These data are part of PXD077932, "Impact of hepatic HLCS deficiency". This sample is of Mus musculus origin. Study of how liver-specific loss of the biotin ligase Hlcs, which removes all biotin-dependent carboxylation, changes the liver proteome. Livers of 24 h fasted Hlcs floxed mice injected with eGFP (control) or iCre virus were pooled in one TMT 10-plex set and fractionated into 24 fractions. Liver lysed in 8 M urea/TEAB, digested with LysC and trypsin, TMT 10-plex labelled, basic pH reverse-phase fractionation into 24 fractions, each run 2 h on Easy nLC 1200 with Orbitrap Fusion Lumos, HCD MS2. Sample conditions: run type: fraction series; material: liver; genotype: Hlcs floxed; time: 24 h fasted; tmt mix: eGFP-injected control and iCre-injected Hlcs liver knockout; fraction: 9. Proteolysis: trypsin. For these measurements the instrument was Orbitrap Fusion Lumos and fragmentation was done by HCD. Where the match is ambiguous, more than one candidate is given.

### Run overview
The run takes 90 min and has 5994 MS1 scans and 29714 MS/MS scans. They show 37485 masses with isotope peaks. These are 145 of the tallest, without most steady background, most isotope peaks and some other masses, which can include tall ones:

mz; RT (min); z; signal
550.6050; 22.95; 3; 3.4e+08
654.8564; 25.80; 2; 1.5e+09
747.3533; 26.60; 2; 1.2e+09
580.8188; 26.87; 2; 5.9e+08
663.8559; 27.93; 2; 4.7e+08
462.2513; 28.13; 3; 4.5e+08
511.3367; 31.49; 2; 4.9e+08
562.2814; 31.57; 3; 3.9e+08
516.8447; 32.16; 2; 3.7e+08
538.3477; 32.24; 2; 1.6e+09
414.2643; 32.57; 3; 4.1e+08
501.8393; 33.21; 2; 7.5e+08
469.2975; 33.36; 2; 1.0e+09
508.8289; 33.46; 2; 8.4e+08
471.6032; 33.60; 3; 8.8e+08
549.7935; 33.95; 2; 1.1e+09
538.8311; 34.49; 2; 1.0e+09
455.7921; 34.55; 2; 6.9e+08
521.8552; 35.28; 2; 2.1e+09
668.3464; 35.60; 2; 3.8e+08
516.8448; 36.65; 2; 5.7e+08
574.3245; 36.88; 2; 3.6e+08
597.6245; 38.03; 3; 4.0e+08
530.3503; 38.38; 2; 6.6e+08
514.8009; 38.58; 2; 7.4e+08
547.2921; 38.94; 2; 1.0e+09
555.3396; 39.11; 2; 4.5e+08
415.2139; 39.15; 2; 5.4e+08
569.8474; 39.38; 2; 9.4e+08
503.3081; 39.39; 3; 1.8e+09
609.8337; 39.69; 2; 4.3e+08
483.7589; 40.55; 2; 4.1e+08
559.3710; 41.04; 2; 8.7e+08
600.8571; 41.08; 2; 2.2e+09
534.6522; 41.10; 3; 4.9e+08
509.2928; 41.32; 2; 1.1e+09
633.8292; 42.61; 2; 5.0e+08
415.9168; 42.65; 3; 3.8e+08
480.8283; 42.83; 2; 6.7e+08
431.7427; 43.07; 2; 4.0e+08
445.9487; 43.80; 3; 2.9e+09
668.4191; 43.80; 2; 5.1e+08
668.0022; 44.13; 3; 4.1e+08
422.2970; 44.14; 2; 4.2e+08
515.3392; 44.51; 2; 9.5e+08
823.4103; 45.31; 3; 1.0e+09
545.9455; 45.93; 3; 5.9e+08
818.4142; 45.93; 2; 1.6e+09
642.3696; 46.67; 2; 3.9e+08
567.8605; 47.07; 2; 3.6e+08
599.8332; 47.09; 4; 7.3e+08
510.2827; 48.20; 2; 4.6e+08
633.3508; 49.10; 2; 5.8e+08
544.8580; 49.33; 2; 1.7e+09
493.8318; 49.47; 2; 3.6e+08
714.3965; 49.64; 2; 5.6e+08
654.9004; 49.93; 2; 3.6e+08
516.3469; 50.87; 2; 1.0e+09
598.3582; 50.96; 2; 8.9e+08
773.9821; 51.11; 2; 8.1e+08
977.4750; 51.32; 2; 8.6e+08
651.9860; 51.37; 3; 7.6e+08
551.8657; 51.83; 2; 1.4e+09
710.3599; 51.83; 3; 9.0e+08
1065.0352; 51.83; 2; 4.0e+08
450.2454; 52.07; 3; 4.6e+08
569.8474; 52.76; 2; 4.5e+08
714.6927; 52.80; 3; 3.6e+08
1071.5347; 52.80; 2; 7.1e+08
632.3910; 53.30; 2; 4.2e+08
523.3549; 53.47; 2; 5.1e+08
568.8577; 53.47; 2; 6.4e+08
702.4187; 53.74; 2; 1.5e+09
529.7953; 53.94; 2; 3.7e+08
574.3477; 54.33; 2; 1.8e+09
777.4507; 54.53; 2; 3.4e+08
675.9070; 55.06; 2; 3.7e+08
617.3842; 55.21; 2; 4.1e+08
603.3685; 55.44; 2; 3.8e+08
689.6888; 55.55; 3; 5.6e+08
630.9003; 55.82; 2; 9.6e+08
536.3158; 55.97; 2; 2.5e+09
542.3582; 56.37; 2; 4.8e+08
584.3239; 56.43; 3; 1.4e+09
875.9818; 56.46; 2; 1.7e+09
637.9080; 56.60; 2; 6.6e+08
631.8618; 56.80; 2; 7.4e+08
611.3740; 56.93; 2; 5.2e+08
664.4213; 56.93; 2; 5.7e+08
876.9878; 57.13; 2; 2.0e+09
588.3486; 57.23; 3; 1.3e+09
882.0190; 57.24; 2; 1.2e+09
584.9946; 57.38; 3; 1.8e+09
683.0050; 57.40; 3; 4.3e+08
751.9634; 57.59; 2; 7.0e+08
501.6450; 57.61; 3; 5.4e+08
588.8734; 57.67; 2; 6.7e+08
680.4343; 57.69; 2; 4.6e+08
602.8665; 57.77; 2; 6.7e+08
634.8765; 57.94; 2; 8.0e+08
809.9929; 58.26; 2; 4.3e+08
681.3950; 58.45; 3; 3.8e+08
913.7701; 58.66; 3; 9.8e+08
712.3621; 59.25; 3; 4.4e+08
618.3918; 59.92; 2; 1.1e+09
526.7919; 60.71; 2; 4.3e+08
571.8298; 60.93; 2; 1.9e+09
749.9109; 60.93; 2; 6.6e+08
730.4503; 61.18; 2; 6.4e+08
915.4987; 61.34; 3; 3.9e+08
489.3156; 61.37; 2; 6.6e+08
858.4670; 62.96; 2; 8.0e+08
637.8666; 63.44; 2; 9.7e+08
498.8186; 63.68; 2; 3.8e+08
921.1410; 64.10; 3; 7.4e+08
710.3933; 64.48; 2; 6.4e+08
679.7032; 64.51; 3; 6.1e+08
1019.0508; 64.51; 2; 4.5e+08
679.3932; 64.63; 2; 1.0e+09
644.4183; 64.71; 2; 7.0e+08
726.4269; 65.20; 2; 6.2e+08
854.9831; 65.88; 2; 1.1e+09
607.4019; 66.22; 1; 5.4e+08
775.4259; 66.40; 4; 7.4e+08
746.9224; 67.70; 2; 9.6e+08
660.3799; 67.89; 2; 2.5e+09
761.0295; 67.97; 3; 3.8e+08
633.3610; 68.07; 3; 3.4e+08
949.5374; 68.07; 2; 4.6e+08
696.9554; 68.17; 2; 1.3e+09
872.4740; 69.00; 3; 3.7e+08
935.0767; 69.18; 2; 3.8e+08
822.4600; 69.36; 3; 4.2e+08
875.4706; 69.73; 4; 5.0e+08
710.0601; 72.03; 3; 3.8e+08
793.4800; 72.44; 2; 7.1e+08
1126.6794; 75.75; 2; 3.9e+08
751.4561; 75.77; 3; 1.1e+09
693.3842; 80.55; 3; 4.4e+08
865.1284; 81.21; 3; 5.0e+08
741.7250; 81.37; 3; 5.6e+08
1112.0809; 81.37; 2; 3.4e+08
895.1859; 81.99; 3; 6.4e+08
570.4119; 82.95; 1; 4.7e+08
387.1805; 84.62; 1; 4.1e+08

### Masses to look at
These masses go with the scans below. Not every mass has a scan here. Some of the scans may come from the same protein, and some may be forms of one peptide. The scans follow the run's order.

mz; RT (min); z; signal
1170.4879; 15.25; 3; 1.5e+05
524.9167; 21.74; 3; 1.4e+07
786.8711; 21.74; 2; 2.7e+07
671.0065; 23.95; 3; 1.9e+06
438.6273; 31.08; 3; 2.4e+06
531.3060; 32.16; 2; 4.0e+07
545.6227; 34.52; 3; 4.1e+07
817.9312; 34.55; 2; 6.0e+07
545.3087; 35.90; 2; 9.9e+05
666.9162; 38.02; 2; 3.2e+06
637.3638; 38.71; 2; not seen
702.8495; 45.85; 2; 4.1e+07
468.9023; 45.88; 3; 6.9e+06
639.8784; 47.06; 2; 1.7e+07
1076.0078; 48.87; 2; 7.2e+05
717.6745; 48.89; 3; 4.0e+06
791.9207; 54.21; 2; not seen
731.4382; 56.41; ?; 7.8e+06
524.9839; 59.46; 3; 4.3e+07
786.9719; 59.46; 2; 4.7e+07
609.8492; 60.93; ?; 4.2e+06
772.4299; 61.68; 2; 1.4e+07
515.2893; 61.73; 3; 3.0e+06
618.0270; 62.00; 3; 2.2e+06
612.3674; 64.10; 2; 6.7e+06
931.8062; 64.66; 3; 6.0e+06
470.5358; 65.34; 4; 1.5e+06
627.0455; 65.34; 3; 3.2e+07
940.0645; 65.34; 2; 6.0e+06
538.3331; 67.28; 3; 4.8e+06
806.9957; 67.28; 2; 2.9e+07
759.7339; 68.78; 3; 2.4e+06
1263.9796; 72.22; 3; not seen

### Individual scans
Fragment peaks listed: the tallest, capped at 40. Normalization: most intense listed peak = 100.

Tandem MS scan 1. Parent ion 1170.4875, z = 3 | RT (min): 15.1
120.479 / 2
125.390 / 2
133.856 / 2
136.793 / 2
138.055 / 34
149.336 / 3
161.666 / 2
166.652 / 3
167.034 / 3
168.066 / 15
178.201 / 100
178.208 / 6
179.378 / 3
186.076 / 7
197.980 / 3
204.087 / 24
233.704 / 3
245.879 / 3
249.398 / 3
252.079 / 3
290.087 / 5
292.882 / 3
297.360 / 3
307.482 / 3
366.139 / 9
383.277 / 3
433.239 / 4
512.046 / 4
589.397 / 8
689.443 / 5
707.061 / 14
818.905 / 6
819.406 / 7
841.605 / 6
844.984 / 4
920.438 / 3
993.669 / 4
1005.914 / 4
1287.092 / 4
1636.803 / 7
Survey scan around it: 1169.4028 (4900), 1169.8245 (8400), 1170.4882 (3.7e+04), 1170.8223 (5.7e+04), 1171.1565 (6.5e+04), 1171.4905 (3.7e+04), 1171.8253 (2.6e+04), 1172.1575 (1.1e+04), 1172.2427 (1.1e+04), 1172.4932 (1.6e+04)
Top hit: not identified

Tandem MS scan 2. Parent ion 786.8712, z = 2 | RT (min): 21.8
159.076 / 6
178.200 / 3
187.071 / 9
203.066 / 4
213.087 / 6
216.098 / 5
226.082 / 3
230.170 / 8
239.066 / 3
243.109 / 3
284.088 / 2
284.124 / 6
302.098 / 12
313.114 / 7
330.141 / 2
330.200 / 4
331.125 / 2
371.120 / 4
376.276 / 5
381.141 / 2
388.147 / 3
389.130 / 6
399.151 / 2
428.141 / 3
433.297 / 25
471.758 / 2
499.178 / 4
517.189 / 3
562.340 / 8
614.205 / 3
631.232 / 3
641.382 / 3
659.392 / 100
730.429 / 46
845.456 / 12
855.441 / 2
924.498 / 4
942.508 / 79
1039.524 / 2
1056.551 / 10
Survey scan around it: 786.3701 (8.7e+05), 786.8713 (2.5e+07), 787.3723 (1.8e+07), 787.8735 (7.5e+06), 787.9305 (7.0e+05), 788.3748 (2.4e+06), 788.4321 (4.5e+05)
Top hit: DADSQNPDAPEGK[+229.1629] - secure, 99%
From: Coatomer subunit alpha (Copa, Q8CIE6)
Fragment annotation: 659.392 is y4, 942.508 is y7, 730.429 is y5, 433.297 is y2, 302.098 is b3, 845.456 is y6, 1056.551 is y8, 187.071 is b2, 562.340 is y3, 230.170 is cleaved tag, 313.114 is DSQ-H2O internal, 213.087 is PD internal, 389.130 is b4, 284.124 is PDA internal, 159.076 is a2, 376.276 is y1, 216.098 is SQ internal, 924.498 is y7-H2O, 371.120 is b4-H2O, 499.178 is b5-H2O, 203.066 is DS internal, 614.205 is b6-NH3, 243.109 is QN internal, 517.189 is b5, 631.232 is b6, 641.382 is y4-H2O, 330.141 is SQN internal, 284.088 is b3-H2O, 471.758 is y7^2, 331.125 is DSQ internal, 1039.524 is y8-NH3

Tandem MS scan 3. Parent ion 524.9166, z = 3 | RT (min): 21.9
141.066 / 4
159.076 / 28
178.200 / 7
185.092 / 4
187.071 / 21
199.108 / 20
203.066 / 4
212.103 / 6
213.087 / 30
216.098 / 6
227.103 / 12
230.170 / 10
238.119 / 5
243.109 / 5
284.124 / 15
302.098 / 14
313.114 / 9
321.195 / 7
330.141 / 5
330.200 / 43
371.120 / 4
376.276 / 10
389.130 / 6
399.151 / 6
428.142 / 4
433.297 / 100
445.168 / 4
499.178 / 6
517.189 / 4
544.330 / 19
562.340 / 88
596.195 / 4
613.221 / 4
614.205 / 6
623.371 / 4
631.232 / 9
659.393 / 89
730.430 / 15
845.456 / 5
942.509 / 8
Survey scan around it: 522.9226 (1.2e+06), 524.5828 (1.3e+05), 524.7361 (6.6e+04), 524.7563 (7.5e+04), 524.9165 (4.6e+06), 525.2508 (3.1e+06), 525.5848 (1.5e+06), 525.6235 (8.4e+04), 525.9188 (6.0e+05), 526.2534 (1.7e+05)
Same neutral mass as scan 2, in a different charge state and at about the same time. Shared peaks include scan 2's b6, y1, y2, y3, y4, y5, y6 and y7.
Top hit: DADSQNPDAPEGK[+229.1629] - secure, 99%
From: Coatomer subunit alpha (Copa, Q8CIE6)
Fragment annotation: 433.297 is y2, 659.393 is y4, 562.340 is y3, 330.200 is y4^2, 213.087 is PD internal, 159.076 is a2, 187.071 is b2, 199.108 is PE-CO internal, 544.330 is y3-H2O, 730.430 is y5, 284.124 is PDA internal, 302.098 is b3, 227.103 is PE internal, 230.170 is cleaved tag, 376.276 is y1, 631.232 is b6, 942.509 is y7, 321.195 is y4-H2O^2, 614.205 is b6-NH3, 499.178 is b5-H2O, 216.098 is SQ internal, 389.130 is b4, 212.103 is NP internal, 243.109 is QN internal, 845.456 is y6, 330.141 is SQN internal, 517.189 is b5, 185.092 is PD-CO internal, 371.120 is b4-H2O, 445.168 is DSQN internal, 203.066 is DS internal, 613.221 is b6-H2O

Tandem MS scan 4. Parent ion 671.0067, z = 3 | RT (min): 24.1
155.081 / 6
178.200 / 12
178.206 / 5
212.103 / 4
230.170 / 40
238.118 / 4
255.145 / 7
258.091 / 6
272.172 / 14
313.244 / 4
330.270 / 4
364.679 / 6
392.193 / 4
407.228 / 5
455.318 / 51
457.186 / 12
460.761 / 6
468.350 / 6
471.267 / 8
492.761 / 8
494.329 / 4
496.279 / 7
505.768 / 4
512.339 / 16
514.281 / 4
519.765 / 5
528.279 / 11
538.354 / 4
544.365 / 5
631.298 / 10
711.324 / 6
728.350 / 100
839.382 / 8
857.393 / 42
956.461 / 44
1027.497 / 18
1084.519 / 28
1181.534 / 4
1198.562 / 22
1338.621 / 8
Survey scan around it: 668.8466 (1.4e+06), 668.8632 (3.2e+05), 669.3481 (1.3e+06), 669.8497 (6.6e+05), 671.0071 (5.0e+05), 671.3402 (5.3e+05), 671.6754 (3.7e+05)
Top hit: K[+229.1629]PGPGM[+15.9949]NGAVEPC[+57.0215]AQPR - favoured, 65% or K[+229.1629]PGP[+15.9949]GMNGAVEPC[+57.0215]AQPR - outside chance, 30%
From: Na(+)/H(+) exchange regulatory cofactor NHE-RF3 (Pdzk1, Q9JIL4)
Fragment annotation (top candidate): 728.350 is y6, 455.318 is b2, 956.461 is y8, 857.393 is y7, 230.170 is cleaved tag, 1084.519 is y10, 1198.562 is y11, 1027.497 is y9, 512.339 is b3, 272.172 is y2, 457.186 is PC[+57.0215]AQ internal, 528.279 is b9^2, 631.298 is y5, 471.267 is y4, 492.761 is b8^2, 839.382 is y7-H2O, 1338.621 is y13-CH4SO, 255.145 is y2-NH3, 364.679 is y6^2, 711.324 is y6-NH3, 258.091 is PC[+57.0215] internal, 155.081 is PG internal, 519.765 is b9-NH3^2, 407.228 is b6^2, 1181.534 is y11-NH3, 494.329 is b3-H2O, 330.270 is a1, 212.103 is GPG internal

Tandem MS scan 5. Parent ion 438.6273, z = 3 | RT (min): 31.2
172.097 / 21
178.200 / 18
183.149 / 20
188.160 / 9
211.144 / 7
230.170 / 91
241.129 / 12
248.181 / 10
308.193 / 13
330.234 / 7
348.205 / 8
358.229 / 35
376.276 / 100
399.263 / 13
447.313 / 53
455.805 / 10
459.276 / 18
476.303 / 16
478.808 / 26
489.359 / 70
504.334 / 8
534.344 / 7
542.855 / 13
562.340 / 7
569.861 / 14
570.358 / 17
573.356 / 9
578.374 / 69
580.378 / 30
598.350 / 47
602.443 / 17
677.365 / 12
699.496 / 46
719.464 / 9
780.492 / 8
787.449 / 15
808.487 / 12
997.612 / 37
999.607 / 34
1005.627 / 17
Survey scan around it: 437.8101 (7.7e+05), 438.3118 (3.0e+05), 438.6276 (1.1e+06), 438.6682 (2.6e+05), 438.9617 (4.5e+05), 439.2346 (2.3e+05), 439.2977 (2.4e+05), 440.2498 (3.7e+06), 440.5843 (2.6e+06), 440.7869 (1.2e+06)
Top hit: [+229.1629]-QTRPILK[+229.1629] - secure, 99%
From: Keratin, type I cytoskeletal 16 (KRT16, P08779, Homo sapiens) (or a close relative), a common contaminant
Fragment annotation: 376.276 is y1, 230.170 is cleaved tag, 489.359 is y2, 598.350 is b3-NH3, 699.496 is y4, 358.229 is b1, 459.276 is b2, 602.443 is y3, 308.193 is b3^2, 808.487 is b5-NH3, 348.205 is b4-NH3^2, 330.234 is a1

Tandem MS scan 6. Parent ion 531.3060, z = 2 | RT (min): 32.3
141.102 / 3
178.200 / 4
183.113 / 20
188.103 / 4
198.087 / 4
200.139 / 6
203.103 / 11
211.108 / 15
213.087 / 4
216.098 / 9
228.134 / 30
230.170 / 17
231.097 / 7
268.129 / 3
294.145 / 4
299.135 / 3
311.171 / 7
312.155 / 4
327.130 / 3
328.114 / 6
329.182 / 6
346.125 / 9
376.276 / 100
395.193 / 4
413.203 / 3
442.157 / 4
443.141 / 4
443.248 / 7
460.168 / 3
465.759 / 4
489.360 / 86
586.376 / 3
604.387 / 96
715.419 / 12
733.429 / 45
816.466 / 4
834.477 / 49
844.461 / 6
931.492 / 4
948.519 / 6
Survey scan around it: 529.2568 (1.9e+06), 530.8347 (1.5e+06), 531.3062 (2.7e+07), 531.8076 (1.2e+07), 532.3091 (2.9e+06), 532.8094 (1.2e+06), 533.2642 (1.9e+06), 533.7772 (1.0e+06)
Top hit: LNTEDIK[+229.1629] - secure, 99%
From: ATP-citrate synthase (Acly, Q91V92)
Fragment annotation: 376.276 is y1, 604.387 is y3, 489.360 is y2, 834.477 is y5, 733.429 is y4, 228.134 is b2, 230.170 is cleaved tag, 211.108 is b2-NH3, 715.419 is y4-H2O, 203.103 is TE-CO internal, 346.125 is TED internal, 216.098 is NT internal, 231.097 is TE internal, 311.171 is b3-H2O, 200.139 is a2, 328.114 is TED-H2O internal, 329.182 is b3, 948.519 is y6, 213.087 is TE-H2O internal, 198.087 is NT-H2O internal, 816.466 is y5-H2O, 188.103 is NT-CO internal, 931.492 is y6-NH3, 465.759 is y6-H2O^2, 312.155 is b3-NH3, 586.376 is y3-H2O, 460.168 is NTED internal

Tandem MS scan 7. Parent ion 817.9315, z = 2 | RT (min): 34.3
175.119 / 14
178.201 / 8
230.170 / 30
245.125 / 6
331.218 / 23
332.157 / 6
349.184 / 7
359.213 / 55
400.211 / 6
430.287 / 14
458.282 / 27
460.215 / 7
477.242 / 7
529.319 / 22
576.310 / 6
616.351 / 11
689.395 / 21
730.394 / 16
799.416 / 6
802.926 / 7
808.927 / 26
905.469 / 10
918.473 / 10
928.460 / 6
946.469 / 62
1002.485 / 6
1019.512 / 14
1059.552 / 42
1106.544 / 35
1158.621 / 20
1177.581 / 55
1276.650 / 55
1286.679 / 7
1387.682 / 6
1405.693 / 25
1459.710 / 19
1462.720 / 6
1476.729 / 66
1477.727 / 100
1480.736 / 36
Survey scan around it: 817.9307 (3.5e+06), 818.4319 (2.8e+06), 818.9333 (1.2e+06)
Top hit: [+229.1629]-EVASNSELVQSSR - secure, 99%
From: Keratin, type I cytoskeletal 16 (KRT16, P08779, Homo sapiens) (or a close relative), a common contaminant
Fragment annotation: 946.469 is b7, 359.213 is b1, 1276.650 is y12, 1177.581 is y11, 1059.552 is b8, 1106.544 is y10, 230.170 is cleaved tag, 458.282 is b2, 808.927 is precursor-H2O^2, 331.218 is a1, 529.319 is b3, 689.395 is y6, 1158.621 is b9, 730.394 is b5, 430.287 is a2, 175.119 is y1, 1019.512 is y9, 616.351 is b4, 905.469 is y8, 918.473 is a7, 477.242 is y4, 349.184 is y3, 1286.679 is b10, 460.215 is y4-NH3, 245.125 is y2-NH3, 928.460 is b7-H2O, 576.310 is y5, 332.157 is y3-NH3, 1002.485 is y9-NH3, 799.416 is b6-H2O

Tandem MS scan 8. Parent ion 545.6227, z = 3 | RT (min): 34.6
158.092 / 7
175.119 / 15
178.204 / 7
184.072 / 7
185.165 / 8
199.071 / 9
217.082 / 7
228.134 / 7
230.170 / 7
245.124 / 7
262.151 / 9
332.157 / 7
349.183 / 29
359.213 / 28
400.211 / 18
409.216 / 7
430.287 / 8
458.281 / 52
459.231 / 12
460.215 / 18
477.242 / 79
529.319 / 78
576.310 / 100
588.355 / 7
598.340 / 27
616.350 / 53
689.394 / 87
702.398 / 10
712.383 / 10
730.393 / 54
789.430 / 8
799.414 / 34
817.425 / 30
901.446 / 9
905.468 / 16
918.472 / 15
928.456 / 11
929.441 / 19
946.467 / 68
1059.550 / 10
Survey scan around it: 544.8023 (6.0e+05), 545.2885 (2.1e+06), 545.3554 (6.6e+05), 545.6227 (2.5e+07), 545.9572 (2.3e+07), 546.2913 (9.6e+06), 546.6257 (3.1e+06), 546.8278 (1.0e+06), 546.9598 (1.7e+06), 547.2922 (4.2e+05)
Same neutral mass as scan 7, at another charge and at about the same time. Recurring here: that scan's b7, b8, y1, y3, y4, y5, y6 and y8.
Top hit: [+229.1629]-EVASNSELVQSSR - secure, 99%
From: Keratin, type I cytoskeletal 16 (KRT16, P08779, Homo sapiens) (or a close relative), a common contaminant
Fragment annotation: 576.310 is y5, 689.394 is y6, 477.242 is y4, 529.319 is b3, 946.467 is b7, 730.393 is b5, 616.350 is b4, 458.281 is b2, 799.414 is b6-H2O, 817.425 is b6, 349.183 is y3, 359.213 is b1, 598.340 is b4-H2O, 929.441 is b7-NH3, 460.215 is y4-NH3, 905.468 is y8, 175.119 is y1, 918.472 is a7, 459.231 is y4-H2O, 928.456 is b7-H2O, 702.398 is a5, 712.383 is b5-H2O, 1059.550 is b8, 199.071 is SE-H2O internal, 262.151 is y2, 789.430 is a6, 430.287 is a2, 158.092 is y1-NH3, 228.134 is VQ internal, 332.157 is y3-NH3, 588.355 is a4, 217.082 is SE internal, 230.170 is cleaved tag, 245.124 is y2-NH3

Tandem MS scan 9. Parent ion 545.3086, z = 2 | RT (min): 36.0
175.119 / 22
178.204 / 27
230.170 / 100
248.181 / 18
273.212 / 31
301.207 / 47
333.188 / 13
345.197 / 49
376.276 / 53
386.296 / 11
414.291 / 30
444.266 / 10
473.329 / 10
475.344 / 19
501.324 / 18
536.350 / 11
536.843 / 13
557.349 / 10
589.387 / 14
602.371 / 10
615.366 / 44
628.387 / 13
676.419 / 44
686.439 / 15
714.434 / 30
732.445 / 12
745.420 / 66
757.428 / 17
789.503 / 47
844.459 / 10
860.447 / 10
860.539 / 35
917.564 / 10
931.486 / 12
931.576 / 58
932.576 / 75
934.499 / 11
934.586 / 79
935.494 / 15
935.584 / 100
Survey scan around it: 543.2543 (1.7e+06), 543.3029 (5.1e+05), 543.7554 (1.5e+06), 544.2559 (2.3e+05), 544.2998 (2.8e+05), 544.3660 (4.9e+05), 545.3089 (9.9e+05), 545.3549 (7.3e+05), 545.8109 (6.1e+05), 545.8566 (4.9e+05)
Top hit: [+229.1629]-N[+0.9840]VLAESAR - secure, 99%
From: Glutamine amidotransferase-like class 1 domain-containing protein 3, mitochondrial (Gatd3, Q9D172)
Fragment annotation: 230.170 is cleaved tag, 745.420 is y7, 345.197 is b1, 175.119 is y1, 757.428 is b5, 628.387 is b4, 333.188 is y3, 557.349 is b3, 844.459 is b6, 444.266 is b2

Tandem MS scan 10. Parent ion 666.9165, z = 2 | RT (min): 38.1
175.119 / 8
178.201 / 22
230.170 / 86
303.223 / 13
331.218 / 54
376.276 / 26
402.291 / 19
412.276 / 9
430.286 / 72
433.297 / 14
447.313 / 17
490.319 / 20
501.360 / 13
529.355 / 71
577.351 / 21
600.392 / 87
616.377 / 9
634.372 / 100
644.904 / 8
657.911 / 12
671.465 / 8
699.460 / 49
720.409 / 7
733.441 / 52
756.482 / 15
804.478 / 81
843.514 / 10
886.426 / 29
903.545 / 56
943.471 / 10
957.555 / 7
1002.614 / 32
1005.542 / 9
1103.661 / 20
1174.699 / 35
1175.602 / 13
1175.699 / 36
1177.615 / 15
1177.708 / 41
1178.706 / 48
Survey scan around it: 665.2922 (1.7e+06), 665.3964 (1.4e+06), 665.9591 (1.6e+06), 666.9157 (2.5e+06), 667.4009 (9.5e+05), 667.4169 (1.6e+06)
Top hit: [+229.1629]-TVVAVGSGGK[+229.1629] - secure, 99%
From: 10 kDa heat shock protein, mitochondrial (Hspe1, Q64433)
Fragment annotation: 634.372 is y5, 600.392 is b4, 230.170 is cleaved tag, 804.478 is y7, 430.286 is b2, 529.355 is b3, 903.545 is y8, 331.218 is b1, 733.441 is y6, 699.460 is b5, 1002.614 is y9, 376.276 is y1, 577.351 is y4, 490.319 is y3, 402.291 is a2, 756.482 is b6, 433.297 is y2, 303.223 is a1, 501.360 is a3, 657.911 is precursor-H2O^2, 843.514 is b7, 412.276 is b2-H2O, 671.465 is a5, 957.555 is b9

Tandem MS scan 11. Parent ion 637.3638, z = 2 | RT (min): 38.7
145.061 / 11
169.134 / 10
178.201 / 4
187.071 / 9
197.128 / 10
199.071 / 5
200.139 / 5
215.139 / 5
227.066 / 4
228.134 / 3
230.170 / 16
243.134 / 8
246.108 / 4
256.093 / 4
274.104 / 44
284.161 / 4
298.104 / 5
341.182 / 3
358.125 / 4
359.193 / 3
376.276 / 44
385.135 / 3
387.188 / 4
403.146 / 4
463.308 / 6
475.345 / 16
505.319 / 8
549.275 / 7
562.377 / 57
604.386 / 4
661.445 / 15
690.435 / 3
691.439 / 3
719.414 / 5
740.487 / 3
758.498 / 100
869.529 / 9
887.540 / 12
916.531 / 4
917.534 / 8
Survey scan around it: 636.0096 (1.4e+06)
Top hit: SGEIEPVSVK[+229.1629] - secure, 99%
From: 10 kDa heat shock protein, mitochondrial (Hspe1, Q64433)
Fragment annotation: 758.498 is y5, 562.377 is y3, 274.104 is b3, 376.276 is y1, 230.170 is cleaved tag, 475.345 is y2, 661.445 is y4, 887.540 is y6, 145.061 is b2, 197.128 is PV internal, 169.134 is PV-CO internal, 187.071 is GE internal, 869.529 is y6-H2O, 243.134 is EI internal, 215.139 is EI-CO internal, 387.188 is b4, 246.108 is a3, 284.161 is PVS internal, 256.093 is b3-H2O, 740.487 is y5-H2O, 359.193 is a4

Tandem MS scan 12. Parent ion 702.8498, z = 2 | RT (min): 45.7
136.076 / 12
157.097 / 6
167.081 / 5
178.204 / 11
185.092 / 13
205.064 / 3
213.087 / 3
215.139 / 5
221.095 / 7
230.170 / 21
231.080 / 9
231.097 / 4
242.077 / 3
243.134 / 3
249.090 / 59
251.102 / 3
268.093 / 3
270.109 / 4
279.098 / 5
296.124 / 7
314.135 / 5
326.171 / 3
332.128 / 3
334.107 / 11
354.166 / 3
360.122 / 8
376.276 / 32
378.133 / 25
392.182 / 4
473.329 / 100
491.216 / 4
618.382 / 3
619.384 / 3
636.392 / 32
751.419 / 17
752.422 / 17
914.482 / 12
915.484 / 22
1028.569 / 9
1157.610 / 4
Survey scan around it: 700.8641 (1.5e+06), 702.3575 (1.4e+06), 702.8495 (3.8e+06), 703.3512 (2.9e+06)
Top hit: M[+15.9949]TELYDYPK[+229.1629] - secure, 99%
From: Prolyl endopeptidase (Prep, Q9QUR6)
Fragment annotation: 473.329 is y2, 249.090 is b2, 636.392 is y3, 376.276 is y1, 378.133 is b3, 230.170 is cleaved tag, 751.419 is y4, 185.092 is b2-CH4SO, 136.076 is imm(Y), 914.482 is y5, 231.080 is b2-H2O, 360.122 is b3-H2O, 221.095 is a2, 314.135 is b3-CH4SO, 279.098 is YD internal, 215.139 is EL-CO internal, 231.097 is TE internal, 392.182 is LYD internal, 491.216 is b4, 618.382 is y3-H2O, 251.102 is YD-CO internal, 243.134 is EL internal, 213.087 is TE-H2O internal

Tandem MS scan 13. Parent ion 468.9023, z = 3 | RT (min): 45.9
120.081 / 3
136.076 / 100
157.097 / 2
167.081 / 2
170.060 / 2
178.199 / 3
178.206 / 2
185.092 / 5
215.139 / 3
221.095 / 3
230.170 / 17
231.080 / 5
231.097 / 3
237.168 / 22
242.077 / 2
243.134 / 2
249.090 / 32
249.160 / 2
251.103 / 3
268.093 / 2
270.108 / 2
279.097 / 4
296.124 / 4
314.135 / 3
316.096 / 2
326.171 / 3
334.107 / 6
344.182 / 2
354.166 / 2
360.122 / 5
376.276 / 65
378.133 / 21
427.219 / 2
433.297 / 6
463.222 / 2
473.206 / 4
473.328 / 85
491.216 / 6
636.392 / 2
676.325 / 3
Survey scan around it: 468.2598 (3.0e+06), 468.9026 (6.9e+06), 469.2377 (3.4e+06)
Same neutral mass as scan 12, at another charge and at about the same time. Shared peaks include that scan's b2, b3, b4, y1, y2 and y3.
Top hit: M[+15.9949]TELYDYPK[+229.1629] - secure, 99%
From: Prolyl endopeptidase (Prep, Q9QUR6)
Fragment annotation: 136.076 is imm(Y), 473.328 is y2, 376.276 is y1, 249.090 is b2, 237.168 is y2^2, 378.133 is b3, 230.170 is cleaved tag, 491.216 is b4, 231.080 is b2-H2O, 185.092 is b2-CH4SO, 360.122 is b3-H2O, 473.206 is b4-H2O, 279.097 is YD internal, 221.095 is a2, 251.103 is YD-CO internal, 231.097 is TE internal, 215.139 is EL-CO internal, 314.135 is b3-CH4SO, 326.171 is TEL-H2O internal, 427.219 is b4-CH4SO, 243.134 is EL internal, 463.222 is precursor-NH3^3, 344.182 is TEL internal, 636.392 is y3

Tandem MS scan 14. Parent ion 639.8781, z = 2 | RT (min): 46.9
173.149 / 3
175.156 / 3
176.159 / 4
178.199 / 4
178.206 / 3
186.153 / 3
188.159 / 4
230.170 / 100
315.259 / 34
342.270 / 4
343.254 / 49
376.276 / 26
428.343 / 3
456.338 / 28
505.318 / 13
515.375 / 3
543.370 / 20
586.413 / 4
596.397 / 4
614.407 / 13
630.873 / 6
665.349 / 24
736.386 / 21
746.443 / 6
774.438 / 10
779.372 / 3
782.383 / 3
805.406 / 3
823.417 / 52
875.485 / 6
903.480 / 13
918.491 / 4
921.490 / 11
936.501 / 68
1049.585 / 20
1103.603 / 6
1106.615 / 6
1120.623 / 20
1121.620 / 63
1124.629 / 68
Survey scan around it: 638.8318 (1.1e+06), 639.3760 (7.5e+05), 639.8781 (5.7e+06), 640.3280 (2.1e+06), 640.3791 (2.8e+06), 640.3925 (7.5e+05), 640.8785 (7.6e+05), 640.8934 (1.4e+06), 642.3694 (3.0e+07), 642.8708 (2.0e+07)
Top hit: [+229.1629]-ILSAC[+57.0215]EK[+229.1629] - secure, 99%
From: Coatomer subunit alpha (Copa, Q8CIE6)
Fragment annotation: 230.170 is cleaved tag, 936.501 is y6, 823.417 is y5, 343.254 is b1, 315.259 is a1, 456.338 is b2, 376.276 is y1, 665.349 is y3, 736.386 is y4, 543.370 is b3, 505.318 is y2, 614.407 is b4, 903.480 is b6, 774.438 is b5, 746.443 is a5, 630.873 is precursor-H2O^2, 875.485 is a6, 586.413 is a4, 918.491 is y6-H2O, 596.397 is b4-H2O, 428.343 is a2, 515.375 is a3, 805.406 is y5-H2O

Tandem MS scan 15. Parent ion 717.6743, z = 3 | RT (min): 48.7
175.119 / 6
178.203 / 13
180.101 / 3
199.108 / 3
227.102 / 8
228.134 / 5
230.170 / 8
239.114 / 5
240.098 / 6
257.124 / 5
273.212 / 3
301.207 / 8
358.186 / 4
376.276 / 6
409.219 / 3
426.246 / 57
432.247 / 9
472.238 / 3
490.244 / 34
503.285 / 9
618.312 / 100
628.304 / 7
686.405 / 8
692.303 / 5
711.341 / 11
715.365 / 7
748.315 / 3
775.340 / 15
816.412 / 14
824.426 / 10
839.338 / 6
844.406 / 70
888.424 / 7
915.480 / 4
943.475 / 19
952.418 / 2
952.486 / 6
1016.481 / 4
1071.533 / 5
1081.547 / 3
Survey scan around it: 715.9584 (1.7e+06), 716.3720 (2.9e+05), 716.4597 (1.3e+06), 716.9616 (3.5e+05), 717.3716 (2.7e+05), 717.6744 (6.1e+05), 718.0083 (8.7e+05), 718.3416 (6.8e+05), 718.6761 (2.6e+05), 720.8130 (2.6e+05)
Top hit: [+229.1629]-AMADPEVQQIM[+15.9949]SDPAM[+15.9949]R - secure, 99%
From: Stress-induced-phosphoprotein 1 (Stip1, Q60864)
Fragment annotation: 618.312 is b4, 844.406 is b6, 426.246 is y4-CH4SO, 490.244 is y4, 943.475 is b7, 775.340 is y7-CH4SO, 816.412 is a6, 503.285 is b3, 432.247 is b2, 230.170 is cleaved tag, 301.207 is b1, 227.102 is PE internal, 888.424 is y8-CH4SO, 715.365 is b5, 628.304 is y6-CH4SO, 839.338 is y7, 175.119 is y1, 692.303 is y6, 228.134 is VQ internal, 1071.533 is b8, 257.124 is QQ internal, 1016.481 is y9-CH4SO, 915.480 is a7, 199.108 is PE-CO internal, 273.212 is a1, 952.418 is y8

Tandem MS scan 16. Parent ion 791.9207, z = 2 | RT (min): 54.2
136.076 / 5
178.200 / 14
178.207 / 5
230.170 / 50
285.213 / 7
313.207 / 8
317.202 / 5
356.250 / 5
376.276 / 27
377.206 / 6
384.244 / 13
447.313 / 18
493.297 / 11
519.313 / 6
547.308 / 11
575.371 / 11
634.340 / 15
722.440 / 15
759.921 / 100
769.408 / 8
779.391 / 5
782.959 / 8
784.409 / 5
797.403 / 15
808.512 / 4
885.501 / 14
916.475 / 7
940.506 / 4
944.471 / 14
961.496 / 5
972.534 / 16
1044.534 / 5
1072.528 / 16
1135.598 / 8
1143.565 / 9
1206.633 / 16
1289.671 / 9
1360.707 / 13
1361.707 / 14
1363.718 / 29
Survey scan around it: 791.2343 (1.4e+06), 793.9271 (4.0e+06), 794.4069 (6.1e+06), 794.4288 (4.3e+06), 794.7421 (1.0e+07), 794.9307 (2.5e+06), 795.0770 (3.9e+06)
Top hit: [+229.1629]-M[+15.9949]AYSYFQAK[+229.1629] - secure, 99%
From: Na(+)/H(+) exchange regulatory cofactor NHE-RF3 (Pdzk1, Q9JIL4)
Fragment annotation: 759.921 is precursor-CH4SO^2, 230.170 is cleaved tag, 376.276 is y1, 447.313 is y2, 1206.633 is y8, 972.534 is y6, 1072.528 is b7-CH4SO, 634.340 is b4-CH4SO, 797.403 is b5-CH4SO, 722.440 is y4, 944.471 is b6-CH4SO, 885.501 is y5, 384.244 is b2-CH4SO, 575.371 is y3, 547.308 is b3-CH4SO, 1143.565 is b8-CH4SO, 1135.598 is y7, 377.206 is b1, 136.076 is imm(Y)

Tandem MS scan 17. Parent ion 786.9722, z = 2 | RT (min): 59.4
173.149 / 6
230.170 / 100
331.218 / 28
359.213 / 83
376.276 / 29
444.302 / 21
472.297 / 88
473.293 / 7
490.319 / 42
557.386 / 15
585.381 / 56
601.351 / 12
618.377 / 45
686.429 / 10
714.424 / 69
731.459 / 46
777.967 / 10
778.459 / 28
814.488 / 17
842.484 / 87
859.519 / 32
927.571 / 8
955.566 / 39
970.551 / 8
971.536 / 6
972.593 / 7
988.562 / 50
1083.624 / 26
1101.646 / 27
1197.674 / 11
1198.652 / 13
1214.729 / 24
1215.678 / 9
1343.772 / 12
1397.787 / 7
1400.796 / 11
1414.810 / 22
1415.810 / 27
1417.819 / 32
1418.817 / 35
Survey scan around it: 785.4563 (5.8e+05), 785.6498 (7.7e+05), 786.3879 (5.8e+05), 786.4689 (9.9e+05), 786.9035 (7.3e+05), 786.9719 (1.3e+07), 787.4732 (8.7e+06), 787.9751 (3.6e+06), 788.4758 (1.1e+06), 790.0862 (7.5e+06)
Top hit: [+229.1629]-ELIEQLQNK[+229.1629] - secure, 98%
From: Stress-induced-phosphoprotein 1 (Stip1, Q60864) (or a close relative)
Fragment annotation: 230.170 is cleaved tag, 472.297 is b2, 842.484 is b5, 359.213 is b1, 714.424 is b4, 585.381 is b3, 988.562 is y6, 731.459 is y4, 618.377 is y3, 490.319 is y2, 955.566 is b6, 859.519 is y5, 376.276 is y1, 778.459 is precursor-NH3^2, 331.218 is a1, 1101.646 is y7, 1083.624 is b7, 1214.729 is y8, 444.302 is a2, 814.488 is a5, 557.386 is a3, 601.351 is y3-NH3, 1197.674 is b8, 777.967 is precursor-H2O^2, 686.429 is a4, 970.551 is y6-H2O, 927.571 is a6, 473.293 is y2-NH3, 971.536 is y6-NH3

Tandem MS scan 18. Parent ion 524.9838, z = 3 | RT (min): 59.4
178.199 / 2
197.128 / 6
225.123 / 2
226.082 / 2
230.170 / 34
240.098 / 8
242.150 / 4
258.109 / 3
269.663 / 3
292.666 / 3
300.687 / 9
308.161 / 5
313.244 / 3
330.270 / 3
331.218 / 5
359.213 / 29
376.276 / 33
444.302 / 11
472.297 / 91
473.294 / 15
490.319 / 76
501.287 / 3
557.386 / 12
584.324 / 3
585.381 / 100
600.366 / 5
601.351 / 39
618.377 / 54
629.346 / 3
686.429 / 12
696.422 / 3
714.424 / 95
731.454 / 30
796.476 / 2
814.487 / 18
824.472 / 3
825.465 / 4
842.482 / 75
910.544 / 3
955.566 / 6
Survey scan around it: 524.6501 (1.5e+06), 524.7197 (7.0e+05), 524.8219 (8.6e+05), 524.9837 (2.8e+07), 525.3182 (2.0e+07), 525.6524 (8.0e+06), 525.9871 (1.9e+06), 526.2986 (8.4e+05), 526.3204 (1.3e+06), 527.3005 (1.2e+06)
Same neutral mass as scan 17, at another charge and at about the same time. Shared peaks include that scan's b3, b4, b5, b6, y1, y2, y3 and y4.
Top hit: [+229.1629]-ELIEQLQNK[+229.1629] - secure, 98%
From: Stress-induced-phosphoprotein 1 (Stip1, Q60864) (or a close relative)
Fragment annotation: 585.381 is b3, 714.424 is b4, 472.297 is b2, 490.319 is y2, 842.482 is b5, 618.377 is y3, 601.351 is y3-NH3, 230.170 is cleaved tag, 376.276 is y1, 731.454 is y4, 359.213 is b1, 814.487 is a5, 473.294 is y2-NH3, 557.386 is a3, 686.429 is a4, 444.302 is a2, 240.098 is EQ-H2O internal, 955.566 is b6, 331.218 is a1, 600.366 is y3-H2O, 242.150 is QL internal, 824.472 is b5-H2O, 258.109 is EQ internal

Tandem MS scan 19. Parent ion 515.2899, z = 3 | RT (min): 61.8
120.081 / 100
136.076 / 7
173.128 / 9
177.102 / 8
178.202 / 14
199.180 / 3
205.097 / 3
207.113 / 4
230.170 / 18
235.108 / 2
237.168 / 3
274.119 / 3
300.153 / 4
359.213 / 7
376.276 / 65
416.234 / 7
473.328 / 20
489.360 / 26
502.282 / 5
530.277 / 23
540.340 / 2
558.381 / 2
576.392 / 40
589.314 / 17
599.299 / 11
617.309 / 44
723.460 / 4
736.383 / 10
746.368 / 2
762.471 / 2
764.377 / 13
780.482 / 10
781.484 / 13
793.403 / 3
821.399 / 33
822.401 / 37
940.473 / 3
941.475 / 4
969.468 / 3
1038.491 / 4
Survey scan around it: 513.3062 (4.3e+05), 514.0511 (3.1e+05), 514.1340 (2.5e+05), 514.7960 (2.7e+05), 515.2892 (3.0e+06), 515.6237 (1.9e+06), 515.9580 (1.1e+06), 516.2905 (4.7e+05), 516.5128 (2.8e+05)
Top hit: [+229.1629]-EGNSFGFSLK[+229.1629] - secure, 99%
From: Na(+)/H(+) exchange regulatory cofactor NHE-RF3 (Pdzk1, Q9JIL4)
Fragment annotation: 120.081 is imm(F), 376.276 is y1, 617.309 is b4, 576.392 is y3, 821.399 is b6, 489.360 is y2, 530.277 is b3, 230.170 is cleaved tag, 589.314 is a4, 764.377 is b5, 599.299 is b4-H2O, 780.482 is y5, 736.383 is a5, 177.102 is FG-CO internal, 416.234 is b2, 359.213 is b1, 502.282 is a3, 723.460 is y4, 207.113 is SF-CO internal, 793.403 is a6, 205.097 is FG internal, 746.368 is b5-H2O, 235.108 is SF internal, 762.471 is y5-H2O, 558.381 is y3-H2O

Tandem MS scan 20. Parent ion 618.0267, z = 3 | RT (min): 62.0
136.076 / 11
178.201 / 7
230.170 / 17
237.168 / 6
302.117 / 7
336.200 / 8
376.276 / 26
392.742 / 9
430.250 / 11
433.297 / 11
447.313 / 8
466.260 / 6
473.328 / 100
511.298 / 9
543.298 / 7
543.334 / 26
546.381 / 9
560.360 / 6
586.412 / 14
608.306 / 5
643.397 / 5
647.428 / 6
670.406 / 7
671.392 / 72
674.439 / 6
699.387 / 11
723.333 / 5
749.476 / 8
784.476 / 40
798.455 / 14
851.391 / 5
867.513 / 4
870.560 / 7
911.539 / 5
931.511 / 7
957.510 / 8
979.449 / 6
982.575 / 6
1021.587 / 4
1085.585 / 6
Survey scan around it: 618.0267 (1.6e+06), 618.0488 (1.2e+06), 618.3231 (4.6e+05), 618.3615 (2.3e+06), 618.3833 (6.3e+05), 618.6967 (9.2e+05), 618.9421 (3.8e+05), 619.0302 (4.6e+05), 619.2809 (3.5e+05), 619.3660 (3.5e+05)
Top hit: [+229.1629]-EALQLM[+15.9949]ATYLPK[+229.1629] - secure, 99%
From: 26S proteasome non-ATPase regulatory subunit 1 (Psmd1, Q3TXS7)
Fragment annotation: 473.328 is y2, 671.392 is b4, 784.476 is b5, 543.334 is b3, 376.276 is y1, 230.170 is cleaved tag, 586.412 is y3, 430.250 is b2, 136.076 is imm(Y), 749.476 is y4, 931.511 is b6, 237.168 is y2^2, 1085.585 is b8-H2O, 643.397 is a4, 867.513 is b6-CH4SO

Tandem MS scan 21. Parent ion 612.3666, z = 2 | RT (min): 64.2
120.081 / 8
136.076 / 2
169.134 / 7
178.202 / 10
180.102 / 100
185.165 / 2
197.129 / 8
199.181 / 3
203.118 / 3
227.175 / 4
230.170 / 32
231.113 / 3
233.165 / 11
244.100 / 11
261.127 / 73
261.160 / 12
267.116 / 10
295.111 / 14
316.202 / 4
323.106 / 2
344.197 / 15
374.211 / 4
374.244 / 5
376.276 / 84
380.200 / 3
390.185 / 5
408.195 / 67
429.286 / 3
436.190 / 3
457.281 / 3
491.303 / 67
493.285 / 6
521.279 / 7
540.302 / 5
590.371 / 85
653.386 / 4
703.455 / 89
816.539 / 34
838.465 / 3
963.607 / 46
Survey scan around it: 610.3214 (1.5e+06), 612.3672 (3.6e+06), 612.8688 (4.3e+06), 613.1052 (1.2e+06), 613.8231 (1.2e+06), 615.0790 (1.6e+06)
Top hit: IM[+15.9949]FLLVDK[+229.1629] - secure, 99%
From: Na(+)/H(+) exchange regulatory cofactor NHE-RF3 (Pdzk1, Q9JIL4)
Fragment annotation: 703.455 is y4, 590.371 is y3, 376.276 is y1, 261.127 is b2, 408.195 is b3, 491.303 is y2, 963.607 is y6, 816.539 is y5, 230.170 is cleaved tag, 344.197 is b3-CH4SO, 295.111 is M[+15.9949]F internal, 261.160 is FL internal, 233.165 is FL-CO internal, 267.116 is M[+15.9949]F-CO internal, 197.129 is b2-CH4SO, 120.081 is imm(F), 521.279 is b4, 493.285 is a4, 374.244 is FLL internal, 390.185 is b3-H2O, 227.175 is LL internal, 380.200 is a3, 457.281 is b4-CH4SO, 199.181 is LL-CO internal

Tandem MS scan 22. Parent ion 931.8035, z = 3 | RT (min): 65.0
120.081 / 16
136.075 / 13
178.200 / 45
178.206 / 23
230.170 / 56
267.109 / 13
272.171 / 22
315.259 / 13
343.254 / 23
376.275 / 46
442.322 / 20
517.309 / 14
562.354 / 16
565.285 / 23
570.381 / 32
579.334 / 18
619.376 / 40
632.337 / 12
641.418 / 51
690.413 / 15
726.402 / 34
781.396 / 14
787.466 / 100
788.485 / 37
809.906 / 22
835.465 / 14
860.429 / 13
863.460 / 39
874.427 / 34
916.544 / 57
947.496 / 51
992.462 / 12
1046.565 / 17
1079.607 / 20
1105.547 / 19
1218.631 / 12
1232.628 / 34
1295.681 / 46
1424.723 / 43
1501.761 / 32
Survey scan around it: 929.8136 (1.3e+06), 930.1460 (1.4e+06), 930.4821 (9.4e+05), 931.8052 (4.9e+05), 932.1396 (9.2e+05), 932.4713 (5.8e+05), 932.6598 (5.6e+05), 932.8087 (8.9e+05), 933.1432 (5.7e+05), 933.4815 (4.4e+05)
Top hit: [+229.1629]-TTFFHHEYPWILSASDDQTIR - secure, 99%
From: Coatomer subunit alpha (Copa, Q8CIE6)
Fragment annotation: 230.170 is cleaved tag, 863.460 is b5, 726.402 is b4, 1501.761 is y13, 565.285 is b7^2, 1105.547 is y10, 579.334 is b3, 120.081 is imm(F), 835.465 is a5, 517.309 is y4, 136.075 is imm(Y), 992.462 is y9, 632.337 is y5, 1218.631 is y11

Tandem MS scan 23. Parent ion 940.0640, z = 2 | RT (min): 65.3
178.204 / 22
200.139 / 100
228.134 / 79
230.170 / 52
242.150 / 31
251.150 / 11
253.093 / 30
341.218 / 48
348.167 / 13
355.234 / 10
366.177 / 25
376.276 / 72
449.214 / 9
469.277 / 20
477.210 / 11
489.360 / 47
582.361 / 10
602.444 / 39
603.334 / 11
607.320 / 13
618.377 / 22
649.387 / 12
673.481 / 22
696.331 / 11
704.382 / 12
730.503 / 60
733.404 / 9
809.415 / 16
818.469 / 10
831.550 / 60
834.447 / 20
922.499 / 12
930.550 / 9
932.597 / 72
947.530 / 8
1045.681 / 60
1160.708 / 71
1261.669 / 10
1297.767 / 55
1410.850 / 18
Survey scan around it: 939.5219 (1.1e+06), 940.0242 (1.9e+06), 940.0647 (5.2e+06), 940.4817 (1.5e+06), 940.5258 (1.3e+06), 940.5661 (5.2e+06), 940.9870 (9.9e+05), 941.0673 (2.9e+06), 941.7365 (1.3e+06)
Top hit: NILQLHDLTTGALLK[+229.1629] - secure, 99%
From: Prolyl endopeptidase (Prep, Q9QUR6)
Fragment annotation: 200.139 is a2, 228.134 is b2, 376.276 is y1, 932.597 is y7, 1160.708 is y9, 831.550 is y6, 1045.681 is y8, 730.503 is y5, 1297.767 is y10, 230.170 is cleaved tag, 341.218 is b3, 489.360 is y2, 602.444 is y3, 242.150 is LQ internal, 253.093 is HD internal, 366.177 is LHD internal, 673.481 is y4, 834.447 is b7, 469.277 is b4, 1410.850 is y11, 649.387 is y10^2, 251.150 is LH internal, 582.361 is b5, 355.234 is ILQ internal, 947.530 is b8

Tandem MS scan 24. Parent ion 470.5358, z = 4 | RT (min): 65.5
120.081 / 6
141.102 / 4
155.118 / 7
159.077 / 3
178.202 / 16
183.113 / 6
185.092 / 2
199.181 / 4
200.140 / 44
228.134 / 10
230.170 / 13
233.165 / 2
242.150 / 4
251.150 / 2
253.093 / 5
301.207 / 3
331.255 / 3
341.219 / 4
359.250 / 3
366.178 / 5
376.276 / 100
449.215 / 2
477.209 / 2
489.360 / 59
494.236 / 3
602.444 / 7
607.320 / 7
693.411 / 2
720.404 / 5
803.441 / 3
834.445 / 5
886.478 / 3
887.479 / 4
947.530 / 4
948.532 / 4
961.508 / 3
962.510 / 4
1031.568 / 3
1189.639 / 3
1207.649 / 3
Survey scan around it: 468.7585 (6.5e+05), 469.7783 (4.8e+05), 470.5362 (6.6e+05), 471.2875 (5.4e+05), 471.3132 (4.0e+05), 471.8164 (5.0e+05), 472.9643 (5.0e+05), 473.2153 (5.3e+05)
Same neutral mass as scan 23, at another charge and at about the same time. Recurring here: that scan's b2, b3, b7, b8, y1, y2 and y3.
Top hit: NILQLHDLTTGALLK[+229.1629] - secure, 99%
From: Prolyl endopeptidase (Prep, Q9QUR6)
Fragment annotation: 376.276 is y1, 489.360 is y2, 200.140 is a2, 230.170 is cleaved tag, 228.134 is b2, 602.444 is y3, 366.178 is LHD internal, 834.445 is b7, 253.093 is HD internal, 341.219 is b3, 242.150 is LQ internal, 948.532 is b8 13C, 947.530 is b8, 159.077 is TG internal, 494.236 is QLHD internal, 359.250 is y1-NH3, 251.150 is LH internal

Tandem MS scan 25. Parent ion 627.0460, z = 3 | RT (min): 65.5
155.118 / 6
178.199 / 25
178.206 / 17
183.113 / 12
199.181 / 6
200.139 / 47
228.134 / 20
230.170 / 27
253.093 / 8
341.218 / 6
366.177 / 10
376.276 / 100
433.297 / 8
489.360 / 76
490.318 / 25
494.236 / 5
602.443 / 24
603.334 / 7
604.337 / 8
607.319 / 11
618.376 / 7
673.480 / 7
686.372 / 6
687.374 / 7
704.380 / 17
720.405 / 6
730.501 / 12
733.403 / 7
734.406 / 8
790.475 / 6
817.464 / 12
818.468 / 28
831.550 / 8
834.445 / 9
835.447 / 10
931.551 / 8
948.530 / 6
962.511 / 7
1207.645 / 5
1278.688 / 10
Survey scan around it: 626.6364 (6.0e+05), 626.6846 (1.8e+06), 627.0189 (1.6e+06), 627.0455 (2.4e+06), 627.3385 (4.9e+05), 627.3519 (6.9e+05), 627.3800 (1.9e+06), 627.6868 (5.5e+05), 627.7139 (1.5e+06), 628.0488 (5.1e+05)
Same neutral mass as scan 24, in a different charge state and at about the same time. Shared peaks include that scan's b2, b3, b7, y1, y2 and y3.
Top hit: NILQLHDLTTGALLK[+229.1629] - secure, 99%
From: Prolyl endopeptidase (Prep, Q9QUR6)
Fragment annotation: 376.276 is y1, 489.360 is y2, 200.139 is a2, 230.170 is cleaved tag, 602.443 is y3, 228.134 is b2, 730.501 is y5, 366.177 is LHD internal, 834.445 is b7, 253.093 is HD internal, 831.550 is y6, 673.480 is y4, 687.374 is b13-NH3^2, 341.218 is b3, 494.236 is QLHD internal

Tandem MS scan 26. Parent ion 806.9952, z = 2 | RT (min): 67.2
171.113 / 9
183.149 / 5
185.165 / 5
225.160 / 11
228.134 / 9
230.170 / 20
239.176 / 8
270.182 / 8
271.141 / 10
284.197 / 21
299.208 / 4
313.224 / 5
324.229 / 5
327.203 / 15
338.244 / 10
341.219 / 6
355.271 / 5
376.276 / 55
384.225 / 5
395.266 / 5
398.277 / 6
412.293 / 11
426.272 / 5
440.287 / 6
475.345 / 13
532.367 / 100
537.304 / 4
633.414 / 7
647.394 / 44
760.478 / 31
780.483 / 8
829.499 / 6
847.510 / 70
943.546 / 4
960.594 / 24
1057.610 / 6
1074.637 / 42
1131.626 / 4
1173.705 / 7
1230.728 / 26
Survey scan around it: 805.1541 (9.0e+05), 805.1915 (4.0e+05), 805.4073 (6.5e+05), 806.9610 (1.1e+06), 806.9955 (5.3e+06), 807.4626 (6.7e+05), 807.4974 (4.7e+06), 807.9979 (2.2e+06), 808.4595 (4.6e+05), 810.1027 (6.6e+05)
Top hit: LGLVGVNLSLDGVK[+229.1629] - secure, 99%
From: ATP-citrate synthase (Acly, Q91V92)
Fragment annotation: 532.367 is y3, 847.510 is y6, 376.276 is y1, 647.394 is y4, 1074.637 is y8, 760.478 is y5, 1230.728 is y10, 960.594 is y7, 284.197 is b3, 230.170 is cleaved tag, 327.203 is VNL internal, 475.345 is y2, 412.293 is a5, 271.141 is GVN internal, 171.113 is b2, 228.134 is NL internal, 270.182 is GLV internal, 1173.705 is y9, 440.287 is b5, 829.499 is y6-H2O, 1057.610 is y8-NH3, 384.225 is GVNL internal

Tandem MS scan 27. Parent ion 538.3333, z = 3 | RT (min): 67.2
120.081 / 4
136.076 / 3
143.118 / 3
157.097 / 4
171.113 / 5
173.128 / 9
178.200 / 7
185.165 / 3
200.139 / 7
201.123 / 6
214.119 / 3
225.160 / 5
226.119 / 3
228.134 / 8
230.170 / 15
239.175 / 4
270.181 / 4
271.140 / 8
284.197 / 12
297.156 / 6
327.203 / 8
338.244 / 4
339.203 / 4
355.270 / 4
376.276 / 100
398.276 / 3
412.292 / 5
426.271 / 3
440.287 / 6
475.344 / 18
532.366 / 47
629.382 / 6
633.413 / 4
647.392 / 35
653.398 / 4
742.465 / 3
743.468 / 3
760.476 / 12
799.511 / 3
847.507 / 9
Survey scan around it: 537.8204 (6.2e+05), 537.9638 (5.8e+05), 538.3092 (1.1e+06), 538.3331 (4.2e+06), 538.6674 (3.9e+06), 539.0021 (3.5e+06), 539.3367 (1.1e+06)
Same neutral mass as scan 26, in a different charge state and at about the same time. Shared peaks include that scan's b3, b5, y1, y2, y3, y4, y5 and y6.
Top hit: LGLVGVNLSLDGVK[+229.1629] - secure, 99%
From: ATP-citrate synthase (Acly, Q91V92)
Fragment annotation: 376.276 is y1, 532.366 is y3, 647.392 is y4, 475.344 is y2, 230.170 is cleaved tag, 284.197 is b3, 760.476 is y5, 173.128 is LS-CO internal, 847.507 is y6, 228.134 is NL internal, 271.140 is GVN internal, 327.203 is VNL internal, 200.139 is NL-CO internal, 629.382 is y4-H2O, 201.123 is LS internal, 440.287 is b5, 171.113 is b2, 412.292 is a5, 270.181 is GLV internal, 157.097 is VG internal, 653.398 is b7, 214.119 is VN internal, 143.118 is a2, 742.465 is y5-H2O

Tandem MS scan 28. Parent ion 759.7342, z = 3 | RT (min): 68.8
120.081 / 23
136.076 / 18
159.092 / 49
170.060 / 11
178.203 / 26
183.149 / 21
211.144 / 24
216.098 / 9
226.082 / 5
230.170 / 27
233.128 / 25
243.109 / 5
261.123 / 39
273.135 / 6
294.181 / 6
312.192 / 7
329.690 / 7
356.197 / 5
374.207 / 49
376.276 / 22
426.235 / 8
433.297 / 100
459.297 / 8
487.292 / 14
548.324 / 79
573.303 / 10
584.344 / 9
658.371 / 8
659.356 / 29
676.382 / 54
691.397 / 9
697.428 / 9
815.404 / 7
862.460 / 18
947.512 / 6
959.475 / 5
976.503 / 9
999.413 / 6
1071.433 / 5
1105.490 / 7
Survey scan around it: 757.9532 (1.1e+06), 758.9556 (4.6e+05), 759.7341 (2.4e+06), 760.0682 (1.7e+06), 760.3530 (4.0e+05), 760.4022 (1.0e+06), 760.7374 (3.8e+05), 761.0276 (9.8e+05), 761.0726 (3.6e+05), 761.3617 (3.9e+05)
Top hit: IPYLPITNFNQNWQDGK[+229.1629] - secure, 99%
From: Filamin-B (Flnb, Q80X90)
Fragment annotation: 433.297 is y2, 548.324 is y3, 676.382 is y4, 374.207 is b3, 159.092 is imm(W), 261.123 is PY internal, 659.356 is y4-NH3, 230.170 is cleaved tag, 233.128 is PY-CO internal, 211.144 is b2, 120.081 is imm(F), 376.276 is y1, 183.149 is a2, 862.460 is y5, 136.076 is imm(Y), 487.292 is b4, 573.303 is PITNF internal, 976.503 is y6, 584.344 is b5, 697.428 is b6, 216.098 is TN internal, 658.371 is y4-H2O, 459.297 is a4, 426.235 is PITN internal, 312.192 is PIT internal, 329.690 is y4-H2O^2, 294.181 is PIT-H2O internal, 959.475 is y6-NH3, 356.197 is b3-H2O, 243.109 is NQ internal

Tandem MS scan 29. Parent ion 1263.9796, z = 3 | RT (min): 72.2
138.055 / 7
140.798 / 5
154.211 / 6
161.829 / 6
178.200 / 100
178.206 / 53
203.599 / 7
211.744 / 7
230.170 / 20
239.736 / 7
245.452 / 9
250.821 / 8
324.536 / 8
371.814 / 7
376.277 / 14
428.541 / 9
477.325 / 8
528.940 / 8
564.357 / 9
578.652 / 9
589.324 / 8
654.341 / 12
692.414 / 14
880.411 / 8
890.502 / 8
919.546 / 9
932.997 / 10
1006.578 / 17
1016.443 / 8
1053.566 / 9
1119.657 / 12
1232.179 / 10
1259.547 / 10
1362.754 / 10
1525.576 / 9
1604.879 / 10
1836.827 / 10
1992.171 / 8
Top hit: [+229.1629]-EASHAGSWYTASGPQLNAQLEGWLSQVQSTK[+229.1629] - probable, 90%
From: Protein MEMO1 (Memo1, Q91VH6)
Fragment annotation: 230.170 is cleaved tag, 1006.578 is y7, 376.277 is y1, 692.414 is y4, 1119.657 is y8, 654.341 is b4, 1604.879 is y12, 1362.754 is y10, 919.546 is y6, 564.357 is y3, 477.325 is y2, 880.411 is b15^2

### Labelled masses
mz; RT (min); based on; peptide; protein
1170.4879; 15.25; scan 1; unassigned; -
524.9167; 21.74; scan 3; DADSQNPDAPEGK[+229.1629]; Copa
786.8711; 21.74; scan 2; DADSQNPDAPEGK[+229.1629]; Copa
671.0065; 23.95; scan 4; K[+229.1629]PGPGM[+15.9949]NGAVEPC[+57.0215]AQPR (site uncertain); Pdzk1
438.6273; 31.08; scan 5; [+229.1629]-QTRPILK[+229.1629]; KRT16 of Homo sapiens (or a close relative), a contaminant
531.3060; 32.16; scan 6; LNTEDIK[+229.1629]; Acly
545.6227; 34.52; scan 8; [+229.1629]-EVASNSELVQSSR; KRT16 of Homo sapiens (or a close relative), a contaminant
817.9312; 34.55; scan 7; [+229.1629]-EVASNSELVQSSR; KRT16 of Homo sapiens (or a close relative), a contaminant
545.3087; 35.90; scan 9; [+229.1629]-N[+0.9840]VLAESAR; Gatd3
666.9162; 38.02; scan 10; [+229.1629]-TVVAVGSGGK[+229.1629]; Hspe1
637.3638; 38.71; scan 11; SGEIEPVSVK[+229.1629]; Hspe1
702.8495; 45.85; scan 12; M[+15.9949]TELYDYPK[+229.1629]; Prep
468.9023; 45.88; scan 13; M[+15.9949]TELYDYPK[+229.1629]; Prep
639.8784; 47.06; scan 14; [+229.1629]-ILSAC[+57.0215]EK[+229.1629]; Copa
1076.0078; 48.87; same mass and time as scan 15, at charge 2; [+229.1629]-AMADPEVQQIM[+15.9949]SDPAM[+15.9949]R; Stip1
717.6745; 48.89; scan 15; [+229.1629]-AMADPEVQQIM[+15.9949]SDPAM[+15.9949]R; Stip1
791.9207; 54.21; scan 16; [+229.1629]-M[+15.9949]AYSYFQAK[+229.1629]; Pdzk1
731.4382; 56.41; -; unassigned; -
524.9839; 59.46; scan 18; [+229.1629]-ELIEQLQNK[+229.1629]; Stip1 (or a close relative)
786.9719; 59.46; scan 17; [+229.1629]-ELIEQLQNK[+229.1629]; Stip1 (or a close relative)
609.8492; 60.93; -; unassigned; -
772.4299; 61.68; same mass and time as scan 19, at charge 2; [+229.1629]-EGNSFGFSLK[+229.1629]; Pdzk1
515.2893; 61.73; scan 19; [+229.1629]-EGNSFGFSLK[+229.1629]; Pdzk1
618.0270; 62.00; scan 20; [+229.1629]-EALQLM[+15.9949]ATYLPK[+229.1629]; Psmd1
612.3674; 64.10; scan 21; IM[+15.9949]FLLVDK[+229.1629]; Pdzk1
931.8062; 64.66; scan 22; [+229.1629]-TTFFHHEYPWILSASDDQTIR; Copa
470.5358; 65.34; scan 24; NILQLHDLTTGALLK[+229.1629]; Prep
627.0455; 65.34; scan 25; NILQLHDLTTGALLK[+229.1629]; Prep
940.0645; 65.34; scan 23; NILQLHDLTTGALLK[+229.1629]; Prep
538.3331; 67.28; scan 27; LGLVGVNLSLDGVK[+229.1629]; Acly
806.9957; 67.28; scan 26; LGLVGVNLSLDGVK[+229.1629]; Acly
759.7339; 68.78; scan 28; IPYLPITNFNQNWQDGK[+229.1629]; Flnb
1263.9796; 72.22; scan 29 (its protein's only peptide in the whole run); [+229.1629]-EASHAGSWYTASGPQLNAQLEGWLSQVQSTK[+229.1629]; Memo1 (rests on one peptide)

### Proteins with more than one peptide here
- Scans 2, 3, 14 and 22: 3 peptides of Coatomer subunit alpha (Copa, Q8CIE6). These scans cover residues 98-118, 399-411 and 1144-1150 of its 1224 residues.
- Scans 4, 16, 19 and 21: 4 peptides of Na(+)/H(+) exchange regulatory cofactor NHE-RF3 (Pdzk1, Q9JIL4). These scans cover residues 118-134, 141-150, 207-214 and 458-466 of its 519 residues.
- Scans 5, 7 and 8: 2 peptides of Keratin, type I cytoskeletal 16 (KRT16, P08779, Homo sapiens), a common contaminant. These scans cover residues 318-330 and 454-460 of its 473 residues.
- Scans 6, 26 and 27: 2 peptides of ATP-citrate synthase (Acly, Q91V92). These scans cover residues 69-82 and 160-166 of its 1091 residues.
- Scans 10 and 11: 2 peptides of 10 kDa heat shock protein, mitochondrial (Hspe1, Q64433). These scans cover residues 45-54 and 57-66 of its 102 residues.
- Scans 12, 13, 23, 24 and 25: 2 peptides of Prolyl endopeptidase (Prep, Q9QUR6). These scans cover residues 67-75 and 359-373 of its 710 residues.
- Scans 15, 17 and 18: 2 peptides of Stress-induced-phosphoprotein 1 (Stip1, Q60864). These scans cover residues 154-162 and 489-505 of its 543 residues. 1 of the peptides could also come from a close relative.